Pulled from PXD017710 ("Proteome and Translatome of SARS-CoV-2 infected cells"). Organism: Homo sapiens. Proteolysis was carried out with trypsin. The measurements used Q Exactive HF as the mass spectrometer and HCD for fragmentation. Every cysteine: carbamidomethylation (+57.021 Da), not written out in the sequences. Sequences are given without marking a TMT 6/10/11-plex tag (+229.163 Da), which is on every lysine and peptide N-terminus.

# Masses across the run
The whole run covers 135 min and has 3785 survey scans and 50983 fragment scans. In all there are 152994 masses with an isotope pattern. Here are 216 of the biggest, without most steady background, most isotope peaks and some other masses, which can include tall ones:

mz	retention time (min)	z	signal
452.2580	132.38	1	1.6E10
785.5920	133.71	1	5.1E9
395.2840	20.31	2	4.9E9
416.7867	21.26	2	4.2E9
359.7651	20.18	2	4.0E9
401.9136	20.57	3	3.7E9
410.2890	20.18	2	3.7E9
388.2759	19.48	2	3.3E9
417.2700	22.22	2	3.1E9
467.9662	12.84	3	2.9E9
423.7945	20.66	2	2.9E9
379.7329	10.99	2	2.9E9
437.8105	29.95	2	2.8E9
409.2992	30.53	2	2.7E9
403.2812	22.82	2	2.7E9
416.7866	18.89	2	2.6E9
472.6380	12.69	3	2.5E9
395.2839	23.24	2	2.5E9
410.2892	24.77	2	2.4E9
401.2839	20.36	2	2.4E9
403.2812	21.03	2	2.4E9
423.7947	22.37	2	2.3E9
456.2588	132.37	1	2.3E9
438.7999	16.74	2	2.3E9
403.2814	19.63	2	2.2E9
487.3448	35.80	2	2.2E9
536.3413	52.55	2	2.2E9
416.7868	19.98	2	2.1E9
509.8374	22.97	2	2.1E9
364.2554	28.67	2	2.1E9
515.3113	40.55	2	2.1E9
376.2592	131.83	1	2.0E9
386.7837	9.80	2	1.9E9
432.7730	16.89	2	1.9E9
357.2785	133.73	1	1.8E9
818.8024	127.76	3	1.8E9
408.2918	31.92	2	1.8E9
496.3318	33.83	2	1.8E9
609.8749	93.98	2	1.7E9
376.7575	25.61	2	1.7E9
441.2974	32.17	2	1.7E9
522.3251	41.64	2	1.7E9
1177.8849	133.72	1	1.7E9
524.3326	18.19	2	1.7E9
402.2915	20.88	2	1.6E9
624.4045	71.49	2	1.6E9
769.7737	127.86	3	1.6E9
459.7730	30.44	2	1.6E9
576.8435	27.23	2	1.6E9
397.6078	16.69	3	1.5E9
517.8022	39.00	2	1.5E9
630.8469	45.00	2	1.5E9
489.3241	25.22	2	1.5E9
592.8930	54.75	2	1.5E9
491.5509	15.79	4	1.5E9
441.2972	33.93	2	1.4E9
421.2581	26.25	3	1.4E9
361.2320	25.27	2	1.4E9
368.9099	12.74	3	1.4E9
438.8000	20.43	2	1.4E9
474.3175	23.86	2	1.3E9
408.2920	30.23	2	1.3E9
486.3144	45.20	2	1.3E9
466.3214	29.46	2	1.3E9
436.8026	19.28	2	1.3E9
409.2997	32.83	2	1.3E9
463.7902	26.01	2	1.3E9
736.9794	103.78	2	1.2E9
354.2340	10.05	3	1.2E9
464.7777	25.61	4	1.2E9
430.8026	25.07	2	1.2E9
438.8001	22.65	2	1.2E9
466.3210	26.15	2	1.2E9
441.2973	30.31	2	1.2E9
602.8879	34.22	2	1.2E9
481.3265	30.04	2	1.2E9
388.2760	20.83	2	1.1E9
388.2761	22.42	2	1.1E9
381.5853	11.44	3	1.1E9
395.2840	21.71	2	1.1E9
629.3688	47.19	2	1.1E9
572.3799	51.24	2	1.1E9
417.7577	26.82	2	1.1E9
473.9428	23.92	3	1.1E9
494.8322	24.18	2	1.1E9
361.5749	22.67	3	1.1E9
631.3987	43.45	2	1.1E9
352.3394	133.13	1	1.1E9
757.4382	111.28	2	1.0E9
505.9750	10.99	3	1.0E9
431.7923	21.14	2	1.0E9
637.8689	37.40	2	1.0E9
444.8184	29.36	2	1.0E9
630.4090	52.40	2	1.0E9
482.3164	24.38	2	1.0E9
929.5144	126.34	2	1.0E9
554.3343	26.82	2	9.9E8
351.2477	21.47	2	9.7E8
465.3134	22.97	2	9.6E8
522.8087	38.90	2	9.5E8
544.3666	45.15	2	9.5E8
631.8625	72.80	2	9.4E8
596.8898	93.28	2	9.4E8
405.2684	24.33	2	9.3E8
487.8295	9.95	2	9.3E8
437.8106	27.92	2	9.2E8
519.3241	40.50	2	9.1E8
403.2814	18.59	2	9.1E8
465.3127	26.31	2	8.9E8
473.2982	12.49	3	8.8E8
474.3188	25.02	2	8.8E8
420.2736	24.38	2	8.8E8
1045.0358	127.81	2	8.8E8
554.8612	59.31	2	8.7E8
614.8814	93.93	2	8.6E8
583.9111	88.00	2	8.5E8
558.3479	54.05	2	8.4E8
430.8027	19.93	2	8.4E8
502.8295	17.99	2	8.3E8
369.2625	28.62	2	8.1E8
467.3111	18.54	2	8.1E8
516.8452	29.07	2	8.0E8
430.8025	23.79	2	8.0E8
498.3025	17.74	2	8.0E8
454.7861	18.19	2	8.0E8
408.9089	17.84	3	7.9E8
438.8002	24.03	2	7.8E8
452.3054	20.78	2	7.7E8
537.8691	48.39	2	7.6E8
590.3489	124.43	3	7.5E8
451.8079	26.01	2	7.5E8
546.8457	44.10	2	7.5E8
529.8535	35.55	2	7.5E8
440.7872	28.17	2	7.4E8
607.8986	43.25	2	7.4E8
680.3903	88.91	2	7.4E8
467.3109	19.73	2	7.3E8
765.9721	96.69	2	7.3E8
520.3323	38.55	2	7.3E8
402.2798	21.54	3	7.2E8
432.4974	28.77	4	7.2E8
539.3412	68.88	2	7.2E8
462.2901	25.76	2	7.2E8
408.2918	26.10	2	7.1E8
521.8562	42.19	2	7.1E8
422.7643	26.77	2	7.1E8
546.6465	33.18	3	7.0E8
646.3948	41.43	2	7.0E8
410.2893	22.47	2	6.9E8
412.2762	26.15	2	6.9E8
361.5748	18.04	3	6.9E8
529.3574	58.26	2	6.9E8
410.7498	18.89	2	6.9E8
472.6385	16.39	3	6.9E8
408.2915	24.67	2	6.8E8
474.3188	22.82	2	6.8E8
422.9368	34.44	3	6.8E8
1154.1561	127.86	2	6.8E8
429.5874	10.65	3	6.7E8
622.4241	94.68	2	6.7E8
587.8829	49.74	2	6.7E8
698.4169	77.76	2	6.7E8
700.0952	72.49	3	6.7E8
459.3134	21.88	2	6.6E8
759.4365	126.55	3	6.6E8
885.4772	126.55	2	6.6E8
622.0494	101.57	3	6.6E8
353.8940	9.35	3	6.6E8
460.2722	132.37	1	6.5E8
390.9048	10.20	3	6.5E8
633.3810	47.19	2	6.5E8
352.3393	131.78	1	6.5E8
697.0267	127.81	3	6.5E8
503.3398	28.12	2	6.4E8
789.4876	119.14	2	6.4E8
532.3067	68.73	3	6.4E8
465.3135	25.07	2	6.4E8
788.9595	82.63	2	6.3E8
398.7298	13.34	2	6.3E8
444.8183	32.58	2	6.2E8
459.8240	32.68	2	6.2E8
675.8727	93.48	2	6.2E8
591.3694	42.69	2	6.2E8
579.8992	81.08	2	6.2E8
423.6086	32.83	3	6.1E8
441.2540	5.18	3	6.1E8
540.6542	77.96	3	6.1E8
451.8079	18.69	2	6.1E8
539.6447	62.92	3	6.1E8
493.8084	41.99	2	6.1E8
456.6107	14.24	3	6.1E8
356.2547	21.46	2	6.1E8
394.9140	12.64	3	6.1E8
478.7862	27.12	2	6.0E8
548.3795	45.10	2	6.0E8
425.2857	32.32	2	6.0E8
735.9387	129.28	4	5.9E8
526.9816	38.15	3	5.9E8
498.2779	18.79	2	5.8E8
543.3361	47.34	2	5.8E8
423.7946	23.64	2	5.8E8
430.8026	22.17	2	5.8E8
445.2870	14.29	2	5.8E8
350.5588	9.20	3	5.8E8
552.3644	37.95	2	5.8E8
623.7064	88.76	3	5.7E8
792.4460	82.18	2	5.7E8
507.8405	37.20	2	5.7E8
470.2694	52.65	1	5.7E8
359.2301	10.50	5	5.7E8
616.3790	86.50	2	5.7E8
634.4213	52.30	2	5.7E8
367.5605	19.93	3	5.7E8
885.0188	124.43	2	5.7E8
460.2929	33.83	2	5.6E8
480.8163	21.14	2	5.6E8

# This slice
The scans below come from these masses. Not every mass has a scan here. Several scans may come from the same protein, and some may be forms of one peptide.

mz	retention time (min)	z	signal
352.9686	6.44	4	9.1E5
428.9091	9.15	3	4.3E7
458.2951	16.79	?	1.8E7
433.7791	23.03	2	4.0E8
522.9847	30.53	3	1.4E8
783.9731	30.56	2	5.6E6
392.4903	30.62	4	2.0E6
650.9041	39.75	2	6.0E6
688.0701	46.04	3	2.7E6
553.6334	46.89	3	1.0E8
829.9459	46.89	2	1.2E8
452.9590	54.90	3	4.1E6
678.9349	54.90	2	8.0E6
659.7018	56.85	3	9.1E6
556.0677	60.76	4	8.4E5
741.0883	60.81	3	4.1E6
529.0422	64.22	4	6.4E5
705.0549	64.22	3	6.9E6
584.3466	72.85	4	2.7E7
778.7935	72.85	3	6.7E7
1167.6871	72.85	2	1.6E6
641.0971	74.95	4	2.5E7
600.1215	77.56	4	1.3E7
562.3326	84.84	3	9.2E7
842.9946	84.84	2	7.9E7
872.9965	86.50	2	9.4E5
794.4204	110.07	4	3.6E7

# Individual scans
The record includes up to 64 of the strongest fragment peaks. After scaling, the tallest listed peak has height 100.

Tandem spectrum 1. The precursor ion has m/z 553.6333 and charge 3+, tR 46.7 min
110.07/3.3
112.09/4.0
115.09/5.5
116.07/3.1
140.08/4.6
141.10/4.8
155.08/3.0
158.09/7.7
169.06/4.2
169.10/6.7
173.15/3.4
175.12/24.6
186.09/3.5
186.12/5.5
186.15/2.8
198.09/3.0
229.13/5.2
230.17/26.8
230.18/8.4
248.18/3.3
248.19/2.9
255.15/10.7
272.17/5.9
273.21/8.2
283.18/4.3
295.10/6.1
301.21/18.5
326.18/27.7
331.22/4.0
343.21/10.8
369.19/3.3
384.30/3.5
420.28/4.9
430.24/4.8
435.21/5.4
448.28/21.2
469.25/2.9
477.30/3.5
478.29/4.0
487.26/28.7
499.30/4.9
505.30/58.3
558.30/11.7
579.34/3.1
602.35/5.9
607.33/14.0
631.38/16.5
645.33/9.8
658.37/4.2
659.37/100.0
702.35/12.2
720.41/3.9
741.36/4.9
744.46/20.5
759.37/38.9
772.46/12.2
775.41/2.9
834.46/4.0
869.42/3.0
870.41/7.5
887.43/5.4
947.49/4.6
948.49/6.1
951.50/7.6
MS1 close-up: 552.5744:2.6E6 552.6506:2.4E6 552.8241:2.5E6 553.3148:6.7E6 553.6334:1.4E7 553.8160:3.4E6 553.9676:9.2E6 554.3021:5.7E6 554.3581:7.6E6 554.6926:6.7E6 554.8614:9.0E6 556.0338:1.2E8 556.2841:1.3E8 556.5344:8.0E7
Peak assignments: b5 659.37; b3 505.30; y9 759.37; y5 487.26; y3-NH3 326.18; cleaved tag 230.17; y1 175.12; b2 448.28; a6 744.46; b1 301.21; a5 631.38; b6 772.46; y8 702.35; y6 558.30; y3 343.21; y7 645.33; a1 273.21; y1-NH3 158.09; y10-NH3 870.41; int. PA 169.10; b4 602.35; y10-H2O(2+) 435.21; y10 887.43; y2-NH3 229.13; y9-H2O 741.36; a2 420.28; y4 430.24; int. PA-CO 141.10; R-NH3 immonium 112.09; int. QG 186.09; a3 477.30; y10-H2O 869.42; int. GP 155.08; y5-H2O 469.25
Possible sequences:
#1 AFGPGLQGGSAGSPAR (confidence 0.99)

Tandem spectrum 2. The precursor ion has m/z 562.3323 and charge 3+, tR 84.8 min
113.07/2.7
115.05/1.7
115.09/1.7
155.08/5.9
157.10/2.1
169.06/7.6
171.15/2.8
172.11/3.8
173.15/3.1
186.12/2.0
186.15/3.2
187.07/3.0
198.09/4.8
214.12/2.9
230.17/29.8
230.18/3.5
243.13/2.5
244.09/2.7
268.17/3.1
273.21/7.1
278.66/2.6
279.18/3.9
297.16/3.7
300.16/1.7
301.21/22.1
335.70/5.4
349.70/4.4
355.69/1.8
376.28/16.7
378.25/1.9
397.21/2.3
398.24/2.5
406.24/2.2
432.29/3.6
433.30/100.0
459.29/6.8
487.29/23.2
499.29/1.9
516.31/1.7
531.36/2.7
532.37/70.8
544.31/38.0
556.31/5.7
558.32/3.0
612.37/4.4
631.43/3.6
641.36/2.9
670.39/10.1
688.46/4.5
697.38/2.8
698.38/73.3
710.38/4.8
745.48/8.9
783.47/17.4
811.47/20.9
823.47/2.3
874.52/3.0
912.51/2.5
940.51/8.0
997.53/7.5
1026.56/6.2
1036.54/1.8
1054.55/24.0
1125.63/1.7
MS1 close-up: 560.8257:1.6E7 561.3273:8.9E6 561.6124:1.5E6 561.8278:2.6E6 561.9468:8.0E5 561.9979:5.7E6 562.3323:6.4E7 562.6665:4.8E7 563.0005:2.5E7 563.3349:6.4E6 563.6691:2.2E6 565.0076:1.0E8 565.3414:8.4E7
Peak assignments: y2 433.30; b5 698.38; y3 532.37; b3 544.31; cleaved tag 230.17; b9 1054.55; b2 487.29; b1 301.21; b6 811.47; a6 783.47; y1 376.28; a5 670.39; y6 745.48; b7 940.51; int. EG-H2O 169.06; b8 997.53; a1 273.21; a2 459.29; a9 1026.56; int. GP 155.08; y5 688.46; y4 631.43; int. PGL 268.17; y7 874.52; int. EG 187.07; b4 641.36; int. GGV 214.12; int. EGG 244.09; a7 912.51; int. LE 243.13; int. PGLE 397.21; int. GV 157.10; b9-H2O 1036.54; int. GG 115.05; int. GLE 300.16; a3 516.31
Possible sequences:
#1 AWGPGLEGGVVGK (confidence 0.99)

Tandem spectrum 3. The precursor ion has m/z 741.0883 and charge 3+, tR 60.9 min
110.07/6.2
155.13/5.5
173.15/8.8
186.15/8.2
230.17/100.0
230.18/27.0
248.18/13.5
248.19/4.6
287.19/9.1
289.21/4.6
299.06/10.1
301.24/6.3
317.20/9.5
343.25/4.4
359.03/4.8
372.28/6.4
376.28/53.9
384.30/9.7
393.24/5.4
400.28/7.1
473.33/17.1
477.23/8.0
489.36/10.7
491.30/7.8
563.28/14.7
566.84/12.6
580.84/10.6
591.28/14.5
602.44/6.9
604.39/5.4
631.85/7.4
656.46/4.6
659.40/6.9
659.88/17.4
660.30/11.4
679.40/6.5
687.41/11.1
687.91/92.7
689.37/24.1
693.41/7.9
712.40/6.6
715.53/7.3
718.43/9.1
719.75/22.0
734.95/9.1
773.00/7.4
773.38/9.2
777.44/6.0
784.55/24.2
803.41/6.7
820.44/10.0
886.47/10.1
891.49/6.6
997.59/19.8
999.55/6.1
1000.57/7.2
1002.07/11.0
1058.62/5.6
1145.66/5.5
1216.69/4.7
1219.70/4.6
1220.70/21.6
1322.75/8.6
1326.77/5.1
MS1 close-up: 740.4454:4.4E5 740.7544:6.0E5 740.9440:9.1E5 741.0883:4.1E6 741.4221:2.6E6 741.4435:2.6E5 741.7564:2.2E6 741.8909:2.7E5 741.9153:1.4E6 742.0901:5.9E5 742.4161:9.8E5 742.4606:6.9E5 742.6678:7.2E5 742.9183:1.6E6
Peak assignments: cleaved tag 230.17; y1 376.28; b5 689.37; p-CH4SO(3+) 719.75; y7-CH4SO 997.59; b7(2+) 580.84; b1 287.19; y4 718.43; y2 491.30; b2 400.28; b6 803.41; a2 372.28; y3 604.39
Possible sequences:
#1 GLSSDNKPM[+15.9949]VNLDK (confidence 0.99)

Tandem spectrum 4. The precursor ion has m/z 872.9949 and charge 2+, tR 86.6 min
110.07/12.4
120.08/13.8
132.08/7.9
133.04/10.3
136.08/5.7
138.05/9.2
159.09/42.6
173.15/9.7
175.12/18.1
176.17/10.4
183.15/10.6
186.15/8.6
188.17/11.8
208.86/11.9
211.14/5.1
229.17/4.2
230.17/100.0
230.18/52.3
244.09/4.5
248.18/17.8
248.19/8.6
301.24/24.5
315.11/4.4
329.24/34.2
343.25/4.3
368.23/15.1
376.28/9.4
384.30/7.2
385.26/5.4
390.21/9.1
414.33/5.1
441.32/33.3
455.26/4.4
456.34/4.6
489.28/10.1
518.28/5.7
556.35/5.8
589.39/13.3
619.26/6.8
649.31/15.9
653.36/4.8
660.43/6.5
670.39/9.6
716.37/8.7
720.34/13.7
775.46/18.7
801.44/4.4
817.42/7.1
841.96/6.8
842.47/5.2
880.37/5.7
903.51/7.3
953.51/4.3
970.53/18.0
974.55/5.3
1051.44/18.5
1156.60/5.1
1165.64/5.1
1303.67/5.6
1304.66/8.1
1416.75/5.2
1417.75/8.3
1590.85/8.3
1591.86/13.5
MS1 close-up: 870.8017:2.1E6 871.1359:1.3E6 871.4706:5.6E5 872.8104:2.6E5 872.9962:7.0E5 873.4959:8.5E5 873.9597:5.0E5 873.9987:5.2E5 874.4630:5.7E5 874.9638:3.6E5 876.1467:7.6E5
Peak assignments: cleaved tag 230.17; b1 329.24; a1 301.24; b5 775.46; y1 175.12; y9 970.53; y3-NH3 368.23; F immonium 120.08; b3 589.39; y6 670.39; y13 isotope 1417.75; y12 isotope 1304.66; b6 903.51; b4 660.43; y12 1303.67; y3 385.26; b7 974.55; y13 1416.75; y8 842.47; a2 414.33; y11 1156.60; y6-NH3 653.36; y4-NH3 455.26; y9-NH3 953.51
Possible sequences:
#1 VLFADQATPTSPIR (confidence 0.99)

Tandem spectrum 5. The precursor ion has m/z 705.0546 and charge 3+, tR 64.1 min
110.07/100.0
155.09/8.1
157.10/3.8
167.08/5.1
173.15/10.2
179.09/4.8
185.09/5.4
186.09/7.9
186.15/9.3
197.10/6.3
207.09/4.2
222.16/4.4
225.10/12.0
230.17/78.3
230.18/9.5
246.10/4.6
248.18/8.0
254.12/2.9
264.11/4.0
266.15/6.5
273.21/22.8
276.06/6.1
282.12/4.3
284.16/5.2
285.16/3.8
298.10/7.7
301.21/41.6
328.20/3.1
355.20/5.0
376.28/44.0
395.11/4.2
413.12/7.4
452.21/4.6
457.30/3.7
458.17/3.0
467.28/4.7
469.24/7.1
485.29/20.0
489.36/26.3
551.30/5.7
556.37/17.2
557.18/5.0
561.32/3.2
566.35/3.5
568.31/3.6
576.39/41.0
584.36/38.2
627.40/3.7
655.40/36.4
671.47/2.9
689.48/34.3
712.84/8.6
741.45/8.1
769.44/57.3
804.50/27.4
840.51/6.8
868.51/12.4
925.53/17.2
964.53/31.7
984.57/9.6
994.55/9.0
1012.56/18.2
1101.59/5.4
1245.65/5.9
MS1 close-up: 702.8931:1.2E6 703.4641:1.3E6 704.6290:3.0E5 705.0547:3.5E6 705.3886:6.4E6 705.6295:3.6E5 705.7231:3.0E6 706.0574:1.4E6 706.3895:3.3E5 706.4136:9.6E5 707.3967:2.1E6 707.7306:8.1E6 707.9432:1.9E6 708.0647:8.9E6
Peak assignments: H immonium 110.07; cleaved tag 230.17; b6 769.44; y1 376.28; b1 301.21; y3 576.39; b4 584.36; b5 655.40; y4 689.48; y6 964.53; y5 804.50; y2 489.36; a1 273.21; b3 485.29; b9 1012.56; a4 556.37; b8 925.53; b7 868.51; int. SH 225.10; a9 984.57; b9-H2O 994.55; b12(2+) 712.84; a6 741.45; int. AN 186.09; int. HC 298.10; int. HCD 413.12; int. PSVAN 469.24; a7 840.51; int. PSV-H2O 266.15; int. SH-CO 197.10; int. CD 276.06; y9 1245.65; y7(2+) 551.30; y7 1101.59; int. PS 185.09; int. PSV 284.16; int. PS-H2O 167.08; int. PSVA 355.20; b3-H2O 467.28; int. GSH 282.12; int. SH-H2O 207.09; int. GSH-H2O 264.11; int. VG 157.10; int. VAN 285.16; a5 627.40; a3 457.30; int. PSVANV 568.31; b4-H2O 566.35; y4-H2O 671.47
Possible sequences:
#1 APSVANVGSHCDLSLK (confidence 0.99)

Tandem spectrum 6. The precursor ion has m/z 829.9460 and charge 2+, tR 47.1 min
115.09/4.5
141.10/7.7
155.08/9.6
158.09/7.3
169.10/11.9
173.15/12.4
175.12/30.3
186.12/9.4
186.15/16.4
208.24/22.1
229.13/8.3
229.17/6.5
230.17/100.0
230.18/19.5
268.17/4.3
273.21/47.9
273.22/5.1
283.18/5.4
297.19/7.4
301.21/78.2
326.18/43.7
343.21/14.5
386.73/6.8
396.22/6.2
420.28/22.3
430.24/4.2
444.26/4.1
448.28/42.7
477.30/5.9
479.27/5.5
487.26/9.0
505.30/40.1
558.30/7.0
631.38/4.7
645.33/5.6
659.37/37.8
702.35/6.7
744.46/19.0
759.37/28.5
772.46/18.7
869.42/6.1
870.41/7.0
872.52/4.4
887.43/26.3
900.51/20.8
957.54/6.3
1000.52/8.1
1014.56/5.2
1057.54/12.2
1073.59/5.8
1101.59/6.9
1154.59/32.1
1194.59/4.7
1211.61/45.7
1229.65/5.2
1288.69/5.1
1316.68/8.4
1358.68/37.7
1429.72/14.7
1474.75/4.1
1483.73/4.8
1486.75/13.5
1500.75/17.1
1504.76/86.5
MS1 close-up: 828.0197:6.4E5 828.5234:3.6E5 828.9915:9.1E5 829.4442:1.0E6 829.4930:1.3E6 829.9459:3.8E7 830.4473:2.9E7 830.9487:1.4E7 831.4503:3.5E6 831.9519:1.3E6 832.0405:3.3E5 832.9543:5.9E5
Same neutral mass as scan 1, in a different charge state and at about the same time. The peaks in common include that scan's y3, y4, y5, y6, y7, y8, y9 and y10.
Peak assignments: cleaved tag 230.17; b1 301.21; a1 273.21; y14 1211.61; y3-NH3 326.18; b2 448.28; b3 505.30; b5 659.37; y15 1358.68; y13 1154.59; y1 175.12; y9 759.37; y10 887.43; a2 420.28; b7 900.51; a6 744.46; b6 772.46; y3 343.21; y12 1057.54; int. PA 169.10; int. GP 155.08; y5 487.26; b13 1316.68; y2-NH3 229.13; y11 1000.52; int. PA-CO 141.10; y1-NH3 158.09; y6 558.30; y10-NH3 870.41; b10 1101.59; y8 702.35; b8 957.54; int. PGLQ 396.22; y10-H2O 869.42; a3 477.30; a10 1073.59; y7 645.33; b12 1229.65; b9 1014.56; a13 1288.69; y14-NH3 1194.59; a5 631.38; a7 872.52; int. PGL 268.17; y4 430.24
Possible sequences:
#1 AFGPGLQGGSAGSPAR (confidence 0.99)

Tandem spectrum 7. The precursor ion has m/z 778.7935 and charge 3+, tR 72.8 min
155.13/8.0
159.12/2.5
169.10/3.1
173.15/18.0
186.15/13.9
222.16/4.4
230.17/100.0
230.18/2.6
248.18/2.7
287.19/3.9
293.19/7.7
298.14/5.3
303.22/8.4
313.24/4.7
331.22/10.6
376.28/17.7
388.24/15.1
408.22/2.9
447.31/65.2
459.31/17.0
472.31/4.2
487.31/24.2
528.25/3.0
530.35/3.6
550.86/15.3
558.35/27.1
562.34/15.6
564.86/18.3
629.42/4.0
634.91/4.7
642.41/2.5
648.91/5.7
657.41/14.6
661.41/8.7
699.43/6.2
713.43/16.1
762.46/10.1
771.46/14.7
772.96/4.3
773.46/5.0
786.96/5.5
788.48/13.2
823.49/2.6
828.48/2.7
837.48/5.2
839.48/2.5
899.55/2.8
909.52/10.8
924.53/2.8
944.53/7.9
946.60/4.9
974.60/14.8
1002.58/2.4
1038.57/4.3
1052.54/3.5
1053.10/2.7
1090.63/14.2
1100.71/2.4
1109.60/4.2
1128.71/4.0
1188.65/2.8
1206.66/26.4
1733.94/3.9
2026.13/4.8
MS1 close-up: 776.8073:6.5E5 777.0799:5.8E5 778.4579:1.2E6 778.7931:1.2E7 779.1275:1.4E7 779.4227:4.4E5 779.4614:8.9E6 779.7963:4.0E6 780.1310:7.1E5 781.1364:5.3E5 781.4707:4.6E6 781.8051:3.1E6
Peak assignments: cleaved tag 230.17; y2 447.31; b4 558.35; y9 1206.66; b3 487.31; b7(2+) 564.86; y1 376.28; a3 459.31; b10(2+) 713.43; y3 562.34; b2 388.24; b6 771.46; b5 657.41; y6 909.52; b1 331.22; y5 762.46; y4 661.41; a1 303.22; b14(2+) 944.53; b9(2+) 648.91; b11(2+) 786.96; int. PAE 298.14; b12(2+) 837.48; y10-H2O(2+) 773.46; y7 1038.57; y8 1109.60; int. NK 472.31; a5 629.42; b7 1128.71; a4 530.35; int. PA 169.10; y13(2+) 924.53; y9-H2O 1188.65; b12-H2O(2+) 828.48; int. AVNK 642.41; y11(2+) 839.48; a7 1100.71; y15(2+) 1002.58
Possible sequences:
#1 TGVAVNKPAEFTVDAK (confidence 0.99)

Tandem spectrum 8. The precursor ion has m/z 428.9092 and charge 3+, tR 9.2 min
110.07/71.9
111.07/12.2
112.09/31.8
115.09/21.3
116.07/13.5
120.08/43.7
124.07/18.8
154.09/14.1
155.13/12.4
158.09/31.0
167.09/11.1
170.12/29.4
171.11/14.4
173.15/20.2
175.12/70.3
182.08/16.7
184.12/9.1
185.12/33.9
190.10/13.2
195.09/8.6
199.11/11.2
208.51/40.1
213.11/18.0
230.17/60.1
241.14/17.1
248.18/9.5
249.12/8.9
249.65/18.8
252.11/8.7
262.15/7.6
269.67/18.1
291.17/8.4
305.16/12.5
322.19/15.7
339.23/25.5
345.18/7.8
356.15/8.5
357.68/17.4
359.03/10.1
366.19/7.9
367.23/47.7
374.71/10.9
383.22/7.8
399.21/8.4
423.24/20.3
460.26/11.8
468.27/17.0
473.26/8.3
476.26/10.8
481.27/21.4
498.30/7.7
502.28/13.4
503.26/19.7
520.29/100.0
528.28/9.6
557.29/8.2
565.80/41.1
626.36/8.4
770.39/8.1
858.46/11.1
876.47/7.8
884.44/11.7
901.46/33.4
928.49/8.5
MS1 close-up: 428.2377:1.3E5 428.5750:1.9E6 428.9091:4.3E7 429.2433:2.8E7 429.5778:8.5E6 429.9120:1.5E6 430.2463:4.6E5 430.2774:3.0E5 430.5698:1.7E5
Peak assignments: y4 520.29; H immonium 110.07; y1 175.12; cleaved tag 230.17; b1 367.23; F immonium 120.08; y7-NH3 901.46; R-NH3 immonium 112.09; y1-NH3 158.09; a1 339.23; b2 481.27; y3 423.24; y4-NH3 503.26; b2(2+) 241.14; y2 322.19; int. PT-CO 171.11; y4-H2O 502.28; y2-NH3 305.16; int. PT 199.11; b4-NH3(2+) 374.71; b1(2+) 184.12; int. TF 249.12; int. NQR 399.21; b6-H2O(2+) 473.26; b4(2+) 383.22
Possible sequences:
#1 HNQRPTFR (confidence 0.99)

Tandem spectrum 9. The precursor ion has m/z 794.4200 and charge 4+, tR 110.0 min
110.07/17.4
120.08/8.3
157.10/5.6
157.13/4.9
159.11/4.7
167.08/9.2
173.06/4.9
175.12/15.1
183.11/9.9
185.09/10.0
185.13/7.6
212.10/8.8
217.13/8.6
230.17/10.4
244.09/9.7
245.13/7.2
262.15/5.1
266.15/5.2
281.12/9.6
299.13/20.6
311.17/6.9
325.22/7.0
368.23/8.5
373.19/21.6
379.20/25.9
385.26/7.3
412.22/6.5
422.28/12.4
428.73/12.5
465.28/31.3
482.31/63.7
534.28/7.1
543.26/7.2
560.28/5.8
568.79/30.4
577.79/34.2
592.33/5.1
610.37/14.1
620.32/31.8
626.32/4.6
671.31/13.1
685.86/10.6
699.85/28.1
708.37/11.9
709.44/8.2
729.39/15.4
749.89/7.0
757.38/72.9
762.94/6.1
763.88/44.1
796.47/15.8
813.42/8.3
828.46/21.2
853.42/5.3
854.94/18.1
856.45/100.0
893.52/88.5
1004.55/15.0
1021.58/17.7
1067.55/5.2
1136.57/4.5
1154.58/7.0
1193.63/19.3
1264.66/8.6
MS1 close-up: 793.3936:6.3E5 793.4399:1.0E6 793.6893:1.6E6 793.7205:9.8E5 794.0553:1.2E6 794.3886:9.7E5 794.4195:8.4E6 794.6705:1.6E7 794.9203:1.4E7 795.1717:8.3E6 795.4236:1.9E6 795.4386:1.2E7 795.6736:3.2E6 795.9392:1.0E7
Peak assignments: b6 856.45; y8 893.52; b5 757.38; y4 482.31; b12(2+) 763.88; b9(2+) 577.79; b4 620.32; y4-NH3 465.28; b9-H2O(2+) 568.79; b11(2+) 699.85; b5(2+) 379.20; int. PFQ 373.19; a6 828.46; int. PNS 299.13; y11 1193.63; b14-H2O(2+) 854.94; y9 1021.58; H immonium 110.07; y7 796.47; a5 729.39; y1 175.12; y9-NH3 1004.55; y5 610.37; int. PNSPFQ 671.31; b6(2+) 428.73; cleaved tag 230.17; int. SP 185.09; int. DQ 244.09; int. PNS-H2O 281.12; int. SP-H2O 167.08; int. PN 212.10; int. PF-CO 217.13; y12 1264.66; y3-NH3 368.23; F immonium 120.08; b13(2+) 813.42; y6 709.44; int. AL 185.13; y3 385.26; int. PNSPF 543.26; int. PF 245.13; b8(2+) 534.28; b9 1154.58; int. VPN 311.17; int. QPSV 412.22; int. SP-CO 157.10; b8 1067.55; a4 592.33; int. AL-CO 157.13; int. GD 173.06; b10(2+) 626.32; b9-H2O 1136.57
Possible sequences:
#1 FGGEHVPNSPFQVTALAGDQPSVQPPLR (confidence 0.99)

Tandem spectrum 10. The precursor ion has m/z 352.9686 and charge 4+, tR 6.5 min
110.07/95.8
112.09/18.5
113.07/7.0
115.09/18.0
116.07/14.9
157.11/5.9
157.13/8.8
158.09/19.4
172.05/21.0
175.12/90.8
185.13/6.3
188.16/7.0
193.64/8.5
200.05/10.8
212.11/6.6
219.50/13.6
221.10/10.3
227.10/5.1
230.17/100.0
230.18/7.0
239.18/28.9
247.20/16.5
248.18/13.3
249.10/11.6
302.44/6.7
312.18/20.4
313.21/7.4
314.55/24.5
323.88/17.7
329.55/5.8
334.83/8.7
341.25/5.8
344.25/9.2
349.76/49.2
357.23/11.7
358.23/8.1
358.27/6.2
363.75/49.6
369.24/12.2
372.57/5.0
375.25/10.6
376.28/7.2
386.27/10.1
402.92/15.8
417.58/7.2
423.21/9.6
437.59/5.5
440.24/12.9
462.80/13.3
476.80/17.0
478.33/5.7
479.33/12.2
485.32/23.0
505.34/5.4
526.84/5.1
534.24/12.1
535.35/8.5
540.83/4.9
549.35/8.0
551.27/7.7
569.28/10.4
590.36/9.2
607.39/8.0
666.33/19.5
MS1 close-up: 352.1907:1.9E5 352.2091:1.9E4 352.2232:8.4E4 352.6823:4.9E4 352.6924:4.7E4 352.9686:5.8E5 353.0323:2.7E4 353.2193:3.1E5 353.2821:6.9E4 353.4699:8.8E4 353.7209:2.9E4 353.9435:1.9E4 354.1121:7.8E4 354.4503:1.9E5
Peak assignments: cleaved tag 230.17; H immonium 110.07; y1 175.12; b2-NH3(2+) 363.75; b4(2+) 485.32; y2 312.18; y5 666.33; y1-NH3 158.09; R-NH3 immonium 112.09; b4(3+) 323.88; b4-NH3(2+) 476.80; y3 440.24; y4 569.28; b1 386.27; y3-NH3 423.21; b1(2+) 193.64; b5(2+) 549.35; y4-H2O 551.27; y3-NH3(2+) 212.11; y1-H2O 157.11; int. PE 227.10; b5-NH3(2+) 540.83
Possible sequences:
#1 RKPEQHR (confidence 0.99)

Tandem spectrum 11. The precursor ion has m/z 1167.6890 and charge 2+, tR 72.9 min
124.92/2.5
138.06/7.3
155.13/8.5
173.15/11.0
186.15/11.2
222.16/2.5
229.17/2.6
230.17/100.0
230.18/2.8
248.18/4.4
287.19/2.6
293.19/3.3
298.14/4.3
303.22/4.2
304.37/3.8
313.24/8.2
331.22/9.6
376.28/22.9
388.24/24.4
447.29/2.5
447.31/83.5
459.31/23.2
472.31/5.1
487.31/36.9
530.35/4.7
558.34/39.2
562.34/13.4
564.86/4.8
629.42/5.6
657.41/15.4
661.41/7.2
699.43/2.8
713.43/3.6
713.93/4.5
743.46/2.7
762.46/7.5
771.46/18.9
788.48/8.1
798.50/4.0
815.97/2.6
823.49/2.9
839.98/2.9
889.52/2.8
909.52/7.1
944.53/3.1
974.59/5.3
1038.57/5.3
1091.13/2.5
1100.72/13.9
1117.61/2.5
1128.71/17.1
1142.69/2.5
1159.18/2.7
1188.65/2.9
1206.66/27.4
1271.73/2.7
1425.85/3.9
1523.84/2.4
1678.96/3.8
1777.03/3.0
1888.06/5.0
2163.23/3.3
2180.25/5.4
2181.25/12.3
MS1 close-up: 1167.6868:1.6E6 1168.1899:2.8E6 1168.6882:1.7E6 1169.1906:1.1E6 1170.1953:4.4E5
Same neutral mass as scan 7, in a different charge state and at about the same time. Shared peaks include that scan's y1, y2, y3, y4, y5, y6, y7 and y9.
Peak assignments: cleaved tag 230.17; y2 447.31; b4 558.34; b3 487.31; y9 1206.66; b2 388.24; a3 459.31; y1 376.28; b6 771.46; b7 1128.71; b5 657.41; a7 1100.72; y3 562.34; b1 331.22; y5 762.46; y4 661.41; y6 909.52; a5 629.42; y7 1038.57; int. NK 472.31; b14 1888.06; a4 530.35; b10(2+) isotope 713.93; int. PAE 298.14; a1 303.22; b10 1425.85; b10(2+) 713.43; b14(2+) 944.53; y12 1777.03; y9-H2O 1188.65; a6 743.46; p-NH3(2+) 1159.18
Possible sequences:
#1 TGVAVNKPAEFTVDAK (confidence 0.99)

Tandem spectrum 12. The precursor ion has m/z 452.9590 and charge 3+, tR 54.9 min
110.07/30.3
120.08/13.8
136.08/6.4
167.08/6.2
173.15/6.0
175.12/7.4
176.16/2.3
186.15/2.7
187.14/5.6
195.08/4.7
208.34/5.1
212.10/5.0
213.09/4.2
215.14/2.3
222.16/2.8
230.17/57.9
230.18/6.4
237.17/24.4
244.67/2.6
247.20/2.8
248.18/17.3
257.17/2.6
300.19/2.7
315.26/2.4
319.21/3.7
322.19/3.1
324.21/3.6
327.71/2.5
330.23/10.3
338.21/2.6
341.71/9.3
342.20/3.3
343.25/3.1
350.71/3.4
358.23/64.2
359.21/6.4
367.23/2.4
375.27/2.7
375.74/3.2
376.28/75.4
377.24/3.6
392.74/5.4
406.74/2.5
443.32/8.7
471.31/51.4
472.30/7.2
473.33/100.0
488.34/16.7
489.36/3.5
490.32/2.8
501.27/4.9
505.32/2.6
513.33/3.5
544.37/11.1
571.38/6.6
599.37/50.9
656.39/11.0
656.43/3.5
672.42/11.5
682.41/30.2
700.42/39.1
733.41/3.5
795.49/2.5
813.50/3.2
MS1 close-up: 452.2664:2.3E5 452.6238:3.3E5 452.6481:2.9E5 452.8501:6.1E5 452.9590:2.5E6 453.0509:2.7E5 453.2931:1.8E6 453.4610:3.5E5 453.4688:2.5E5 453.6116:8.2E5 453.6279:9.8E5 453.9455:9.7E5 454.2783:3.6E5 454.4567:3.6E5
Peak assignments: y2 473.33; y1 376.28; b1 358.23; cleaved tag 230.17; b2 471.31; b3 599.37; b4 700.42; b4-H2O 682.41; y2(2+) 237.17; a4 672.42; y3 544.37; a1 330.23; a2 443.32; a3 571.38; int. TL-CO 187.14; b5 813.50; b5-H2O 795.49; int. TL 215.14
Possible sequences:
#1 QLQTLAPK (confidence 0.99)

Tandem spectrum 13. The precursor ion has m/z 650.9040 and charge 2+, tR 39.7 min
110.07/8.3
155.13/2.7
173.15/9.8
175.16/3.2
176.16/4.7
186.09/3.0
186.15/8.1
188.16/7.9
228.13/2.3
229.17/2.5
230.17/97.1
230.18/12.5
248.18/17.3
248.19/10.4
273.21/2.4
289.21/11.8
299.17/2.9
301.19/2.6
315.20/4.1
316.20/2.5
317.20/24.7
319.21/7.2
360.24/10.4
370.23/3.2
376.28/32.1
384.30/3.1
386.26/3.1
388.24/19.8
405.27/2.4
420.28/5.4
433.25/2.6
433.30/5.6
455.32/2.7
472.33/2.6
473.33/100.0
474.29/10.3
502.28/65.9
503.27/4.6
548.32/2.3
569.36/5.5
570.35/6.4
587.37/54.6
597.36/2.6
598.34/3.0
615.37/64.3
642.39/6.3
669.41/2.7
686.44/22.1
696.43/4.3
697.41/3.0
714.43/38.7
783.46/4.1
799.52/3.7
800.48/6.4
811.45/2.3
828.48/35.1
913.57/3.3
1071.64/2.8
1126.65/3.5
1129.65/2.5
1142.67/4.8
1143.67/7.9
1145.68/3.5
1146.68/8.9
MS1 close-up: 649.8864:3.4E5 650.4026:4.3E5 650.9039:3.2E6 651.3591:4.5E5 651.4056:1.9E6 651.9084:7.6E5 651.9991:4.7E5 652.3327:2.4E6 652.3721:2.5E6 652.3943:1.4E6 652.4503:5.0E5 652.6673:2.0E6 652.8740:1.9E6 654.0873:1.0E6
Peak assignments: y2 473.33; cleaved tag 230.17; b3 502.28; b4 615.37; y3 587.37; b5 714.43; b6 828.48; y1 376.28; b1 317.20; y4 686.44; b2 388.24; a1 289.21; a2 360.24; a3 474.29; y3-NH3 570.35; a6 800.48; p-NH3(2+) 642.39; y3-H2O 569.36; b5-H2O 696.43; y5 799.52; y6 913.57; b2-H2O 370.23; int. AN 186.09; b5-NH3 697.41; b4-NH3 598.34; int. ANL 299.17; y4-NH3 669.41; y2-H2O 455.32; b4-H2O 597.36; int. NL 228.13; b6-NH3 811.45
Possible sequences:
#1 SANLVNPK (confidence 0.99)

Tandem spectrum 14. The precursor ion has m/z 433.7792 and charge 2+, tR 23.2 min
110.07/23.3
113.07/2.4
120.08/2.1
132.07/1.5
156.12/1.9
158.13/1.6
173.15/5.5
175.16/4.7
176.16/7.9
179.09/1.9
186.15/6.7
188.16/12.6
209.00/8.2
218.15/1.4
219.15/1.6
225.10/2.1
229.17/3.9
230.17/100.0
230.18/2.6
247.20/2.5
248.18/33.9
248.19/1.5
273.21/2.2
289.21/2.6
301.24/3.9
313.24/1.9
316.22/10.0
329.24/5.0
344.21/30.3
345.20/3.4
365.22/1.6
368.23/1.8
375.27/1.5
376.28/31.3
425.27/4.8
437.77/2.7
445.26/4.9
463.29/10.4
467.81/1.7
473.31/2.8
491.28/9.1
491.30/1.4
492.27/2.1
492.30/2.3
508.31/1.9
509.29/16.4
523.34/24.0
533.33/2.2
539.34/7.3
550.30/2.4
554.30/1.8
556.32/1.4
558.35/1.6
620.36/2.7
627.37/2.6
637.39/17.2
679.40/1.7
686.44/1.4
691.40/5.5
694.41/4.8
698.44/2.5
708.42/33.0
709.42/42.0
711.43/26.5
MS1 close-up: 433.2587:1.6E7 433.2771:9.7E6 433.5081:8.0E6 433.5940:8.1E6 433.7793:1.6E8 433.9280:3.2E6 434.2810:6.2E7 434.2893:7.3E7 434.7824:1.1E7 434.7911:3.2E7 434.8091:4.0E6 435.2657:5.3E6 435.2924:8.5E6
Peak assignments: no assignments
Possible sequences: no reliable match

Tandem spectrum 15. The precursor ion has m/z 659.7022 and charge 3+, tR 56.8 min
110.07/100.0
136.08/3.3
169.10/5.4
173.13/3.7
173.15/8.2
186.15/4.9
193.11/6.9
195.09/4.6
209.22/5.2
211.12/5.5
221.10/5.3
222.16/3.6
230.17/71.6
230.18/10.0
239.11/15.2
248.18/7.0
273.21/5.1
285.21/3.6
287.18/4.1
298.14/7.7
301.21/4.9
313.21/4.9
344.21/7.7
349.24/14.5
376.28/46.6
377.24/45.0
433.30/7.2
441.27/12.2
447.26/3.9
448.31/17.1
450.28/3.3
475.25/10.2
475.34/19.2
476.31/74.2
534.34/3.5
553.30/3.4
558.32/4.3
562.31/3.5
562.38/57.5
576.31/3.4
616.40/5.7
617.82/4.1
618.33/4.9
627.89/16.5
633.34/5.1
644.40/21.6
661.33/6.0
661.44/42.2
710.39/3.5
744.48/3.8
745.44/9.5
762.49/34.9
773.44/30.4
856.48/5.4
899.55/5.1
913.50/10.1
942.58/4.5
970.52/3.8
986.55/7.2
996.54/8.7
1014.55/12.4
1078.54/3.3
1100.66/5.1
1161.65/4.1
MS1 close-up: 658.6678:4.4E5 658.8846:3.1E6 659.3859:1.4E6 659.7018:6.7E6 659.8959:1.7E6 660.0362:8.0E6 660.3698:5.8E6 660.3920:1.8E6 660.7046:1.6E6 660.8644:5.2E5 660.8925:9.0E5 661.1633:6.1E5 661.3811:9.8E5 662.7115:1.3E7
Peak assignments: H immonium 110.07; b2 476.31; cleaved tag 230.17; y3 562.38; y1 376.28; b1 377.24; y4 661.44; y5 762.49; b5 773.44; b4 644.40; y2 475.34; a2 448.31; int. TH 239.11; a1 349.24; b8-CH4SO 1014.55; y6-H2O(2+) 441.27; b7-CH4SO 913.50; a5 745.44; int. PAE 298.14; a4 616.40; int. TH-CO 211.12; b6-CH4SO 856.48; int. PA 169.10; int. TH-H2O 221.10; y6 899.55; y5-H2O 744.48; y6(2+) 450.28; b8 1078.54
Possible sequences:
#1 FVPAEM[+15.9949]GTHTVSVK (confidence 0.99)

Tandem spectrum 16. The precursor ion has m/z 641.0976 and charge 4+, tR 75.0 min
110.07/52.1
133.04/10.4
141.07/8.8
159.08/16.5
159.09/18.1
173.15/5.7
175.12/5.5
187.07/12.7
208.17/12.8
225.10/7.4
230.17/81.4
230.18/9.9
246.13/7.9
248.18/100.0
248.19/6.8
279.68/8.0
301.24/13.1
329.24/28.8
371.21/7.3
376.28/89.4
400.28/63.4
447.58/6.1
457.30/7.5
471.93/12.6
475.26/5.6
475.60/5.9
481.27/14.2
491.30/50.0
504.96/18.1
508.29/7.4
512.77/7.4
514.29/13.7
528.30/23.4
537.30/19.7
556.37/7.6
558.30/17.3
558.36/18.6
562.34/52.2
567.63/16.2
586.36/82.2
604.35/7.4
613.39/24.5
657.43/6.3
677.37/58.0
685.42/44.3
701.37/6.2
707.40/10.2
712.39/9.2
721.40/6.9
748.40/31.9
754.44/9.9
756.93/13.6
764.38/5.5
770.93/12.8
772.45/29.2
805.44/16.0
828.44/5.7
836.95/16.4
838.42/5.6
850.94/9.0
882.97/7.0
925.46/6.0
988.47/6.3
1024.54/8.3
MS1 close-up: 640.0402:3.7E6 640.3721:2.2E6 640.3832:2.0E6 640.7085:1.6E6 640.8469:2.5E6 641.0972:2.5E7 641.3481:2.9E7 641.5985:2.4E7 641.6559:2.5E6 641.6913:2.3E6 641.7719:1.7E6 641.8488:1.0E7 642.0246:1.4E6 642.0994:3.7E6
Peak assignments: no assignments
Possible sequences: unassigned

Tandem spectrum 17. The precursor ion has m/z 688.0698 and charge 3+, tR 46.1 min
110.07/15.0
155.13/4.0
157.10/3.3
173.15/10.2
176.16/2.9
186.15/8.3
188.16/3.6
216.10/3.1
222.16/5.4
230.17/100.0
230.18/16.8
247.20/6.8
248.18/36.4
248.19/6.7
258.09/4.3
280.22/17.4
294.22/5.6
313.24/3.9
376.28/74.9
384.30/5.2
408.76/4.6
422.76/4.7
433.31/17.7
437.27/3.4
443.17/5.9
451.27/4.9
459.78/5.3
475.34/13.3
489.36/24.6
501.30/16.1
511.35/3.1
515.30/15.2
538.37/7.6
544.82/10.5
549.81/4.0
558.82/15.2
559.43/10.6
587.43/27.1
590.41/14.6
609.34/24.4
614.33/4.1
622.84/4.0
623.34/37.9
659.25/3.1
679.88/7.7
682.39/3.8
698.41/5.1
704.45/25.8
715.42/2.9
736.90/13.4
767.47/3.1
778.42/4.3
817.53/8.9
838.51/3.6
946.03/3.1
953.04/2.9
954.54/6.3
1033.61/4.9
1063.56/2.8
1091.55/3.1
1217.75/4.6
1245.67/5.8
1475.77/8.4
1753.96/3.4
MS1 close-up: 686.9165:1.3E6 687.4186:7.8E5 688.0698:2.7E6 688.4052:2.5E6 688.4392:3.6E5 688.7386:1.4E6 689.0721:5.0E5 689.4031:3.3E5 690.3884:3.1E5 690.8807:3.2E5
Peak assignments: cleaved tag 230.17; y1 376.28; b7(2+) 623.34; b1 587.43; y4 704.45; y2 489.36; b5(2+) 515.30; b6(2+) 558.82; y3 590.41; b9(2+) 736.90; a1 559.43; y5 817.53; y11 1475.77; b8(2+) 679.88; int. PCGQ 443.17; b7 1245.67; b1(2+) 294.22; b4(2+) 451.27; y7 1033.61; b3(2+) 422.76; int. PC 258.09; b10-H2O(2+) 778.42; b7-H2O(2+) 614.33; b6-H2O(2+) 549.81; p-NH3(3+) 682.39; int. QS 216.10; int. PCGQSE 659.25
Possible sequences:
#1 KPCGQSEINTLK (confidence 0.99)

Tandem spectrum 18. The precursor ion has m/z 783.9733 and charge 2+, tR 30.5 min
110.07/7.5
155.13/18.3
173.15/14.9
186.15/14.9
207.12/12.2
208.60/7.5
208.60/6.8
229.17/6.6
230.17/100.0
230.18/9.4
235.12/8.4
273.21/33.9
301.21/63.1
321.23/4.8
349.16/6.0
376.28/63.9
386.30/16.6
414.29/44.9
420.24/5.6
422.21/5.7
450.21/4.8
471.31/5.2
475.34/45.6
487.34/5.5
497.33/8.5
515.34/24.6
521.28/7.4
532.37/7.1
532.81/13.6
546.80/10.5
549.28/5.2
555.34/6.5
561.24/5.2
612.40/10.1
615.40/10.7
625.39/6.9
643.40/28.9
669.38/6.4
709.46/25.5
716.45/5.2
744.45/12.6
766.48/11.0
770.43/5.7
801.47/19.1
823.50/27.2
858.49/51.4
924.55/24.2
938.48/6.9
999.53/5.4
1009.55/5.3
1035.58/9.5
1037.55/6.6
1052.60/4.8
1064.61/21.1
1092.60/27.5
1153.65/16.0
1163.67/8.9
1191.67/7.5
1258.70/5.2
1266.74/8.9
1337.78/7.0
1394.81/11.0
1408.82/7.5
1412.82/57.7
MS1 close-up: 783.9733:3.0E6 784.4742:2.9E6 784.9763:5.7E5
Peak assignments: cleaved tag 230.17; y1 376.28; b1 301.21; b7 858.49; y2 475.34; b2 414.29; a1 273.21; b4 643.40; b9 1092.60; y6 823.50; y4 709.46; b3 515.34; y7 924.55; a9 1064.61; b6 801.47; a2 386.30; y9 1153.65; b5 744.45; int. PH-CO 207.12; y5 766.48; a4 615.40; b9(2+) 546.80; y3 612.40; y8-NH3 1035.58; y10 1266.74; a10 1163.67; b3-H2O 497.33; int. PH 235.12; b10 1191.67; H immonium 110.07; b4-H2O 625.39; int. GGPH 349.16; a3 487.34; a5 716.45; y8 1052.60
Possible sequences:
#1 ALTQTGGPHVK (confidence 0.99)

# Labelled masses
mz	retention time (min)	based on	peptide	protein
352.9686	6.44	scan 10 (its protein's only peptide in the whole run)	RKPEQHR	USP11 (rests on one peptide)
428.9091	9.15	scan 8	HNQRPTFR	FLNA
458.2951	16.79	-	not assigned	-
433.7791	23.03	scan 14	not assigned	-
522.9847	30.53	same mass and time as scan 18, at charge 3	ALTQTGGPHVK	FLNA
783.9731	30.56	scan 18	ALTQTGGPHVK	FLNA
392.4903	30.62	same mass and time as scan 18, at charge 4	ALTQTGGPHVK	FLNA
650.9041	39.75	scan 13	SANLVNPK	PSTPIP2
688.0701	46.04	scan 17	KPCGQSEINTLK	PSTPIP2
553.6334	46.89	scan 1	AFGPGLQGGSAGSPAR	FLNA
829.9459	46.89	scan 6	AFGPGLQGGSAGSPAR	FLNA
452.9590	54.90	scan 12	QLQTLAPK	PLD3
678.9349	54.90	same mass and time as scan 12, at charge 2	QLQTLAPK	PLD3
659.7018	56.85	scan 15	FVPAEM[+15.9949]GTHTVSVK	FLNA
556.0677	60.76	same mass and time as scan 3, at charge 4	GLSSDNKPM[+15.9949]VNLDK	SARNP
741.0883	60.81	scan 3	GLSSDNKPM[+15.9949]VNLDK	SARNP
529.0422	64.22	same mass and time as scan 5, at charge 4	APSVANVGSHCDLSLK	FLNA
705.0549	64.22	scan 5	APSVANVGSHCDLSLK	FLNA
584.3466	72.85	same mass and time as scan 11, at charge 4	TGVAVNKPAEFTVDAK	FLNA
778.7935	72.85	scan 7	TGVAVNKPAEFTVDAK	FLNA
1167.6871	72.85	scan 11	TGVAVNKPAEFTVDAK	FLNA
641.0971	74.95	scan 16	not assigned	-
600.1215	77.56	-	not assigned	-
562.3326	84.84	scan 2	AWGPGLEGGVVGK	FLNA
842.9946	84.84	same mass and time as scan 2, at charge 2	AWGPGLEGGVVGK	FLNA
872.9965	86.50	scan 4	VLFADQATPTSPIR	FLNA
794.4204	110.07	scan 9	FGGEHVPNSPFQVTALAGDQPSVQPPLR	FLNA

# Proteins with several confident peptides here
- Scans 1, 2, 4, 5, 6, 7, 8, 9, 11, 15 and 18: 9 peptides of Filamin-A (FLNA, P21333). These scans cover residues 93-100, 581-593, 685-700, 850-863, 1072-1087, 1284-1294, 1726-1753, 2150-2165 and 2202-2215 of its 2647 residues.
- Scans 13 and 17: 2 peptides of Proline-serine-threonine phosphatase-interacting protein 2 (PSTPIP2, Q9H939). These scans cover residues 63-74 and 161-168 of its 334 residues.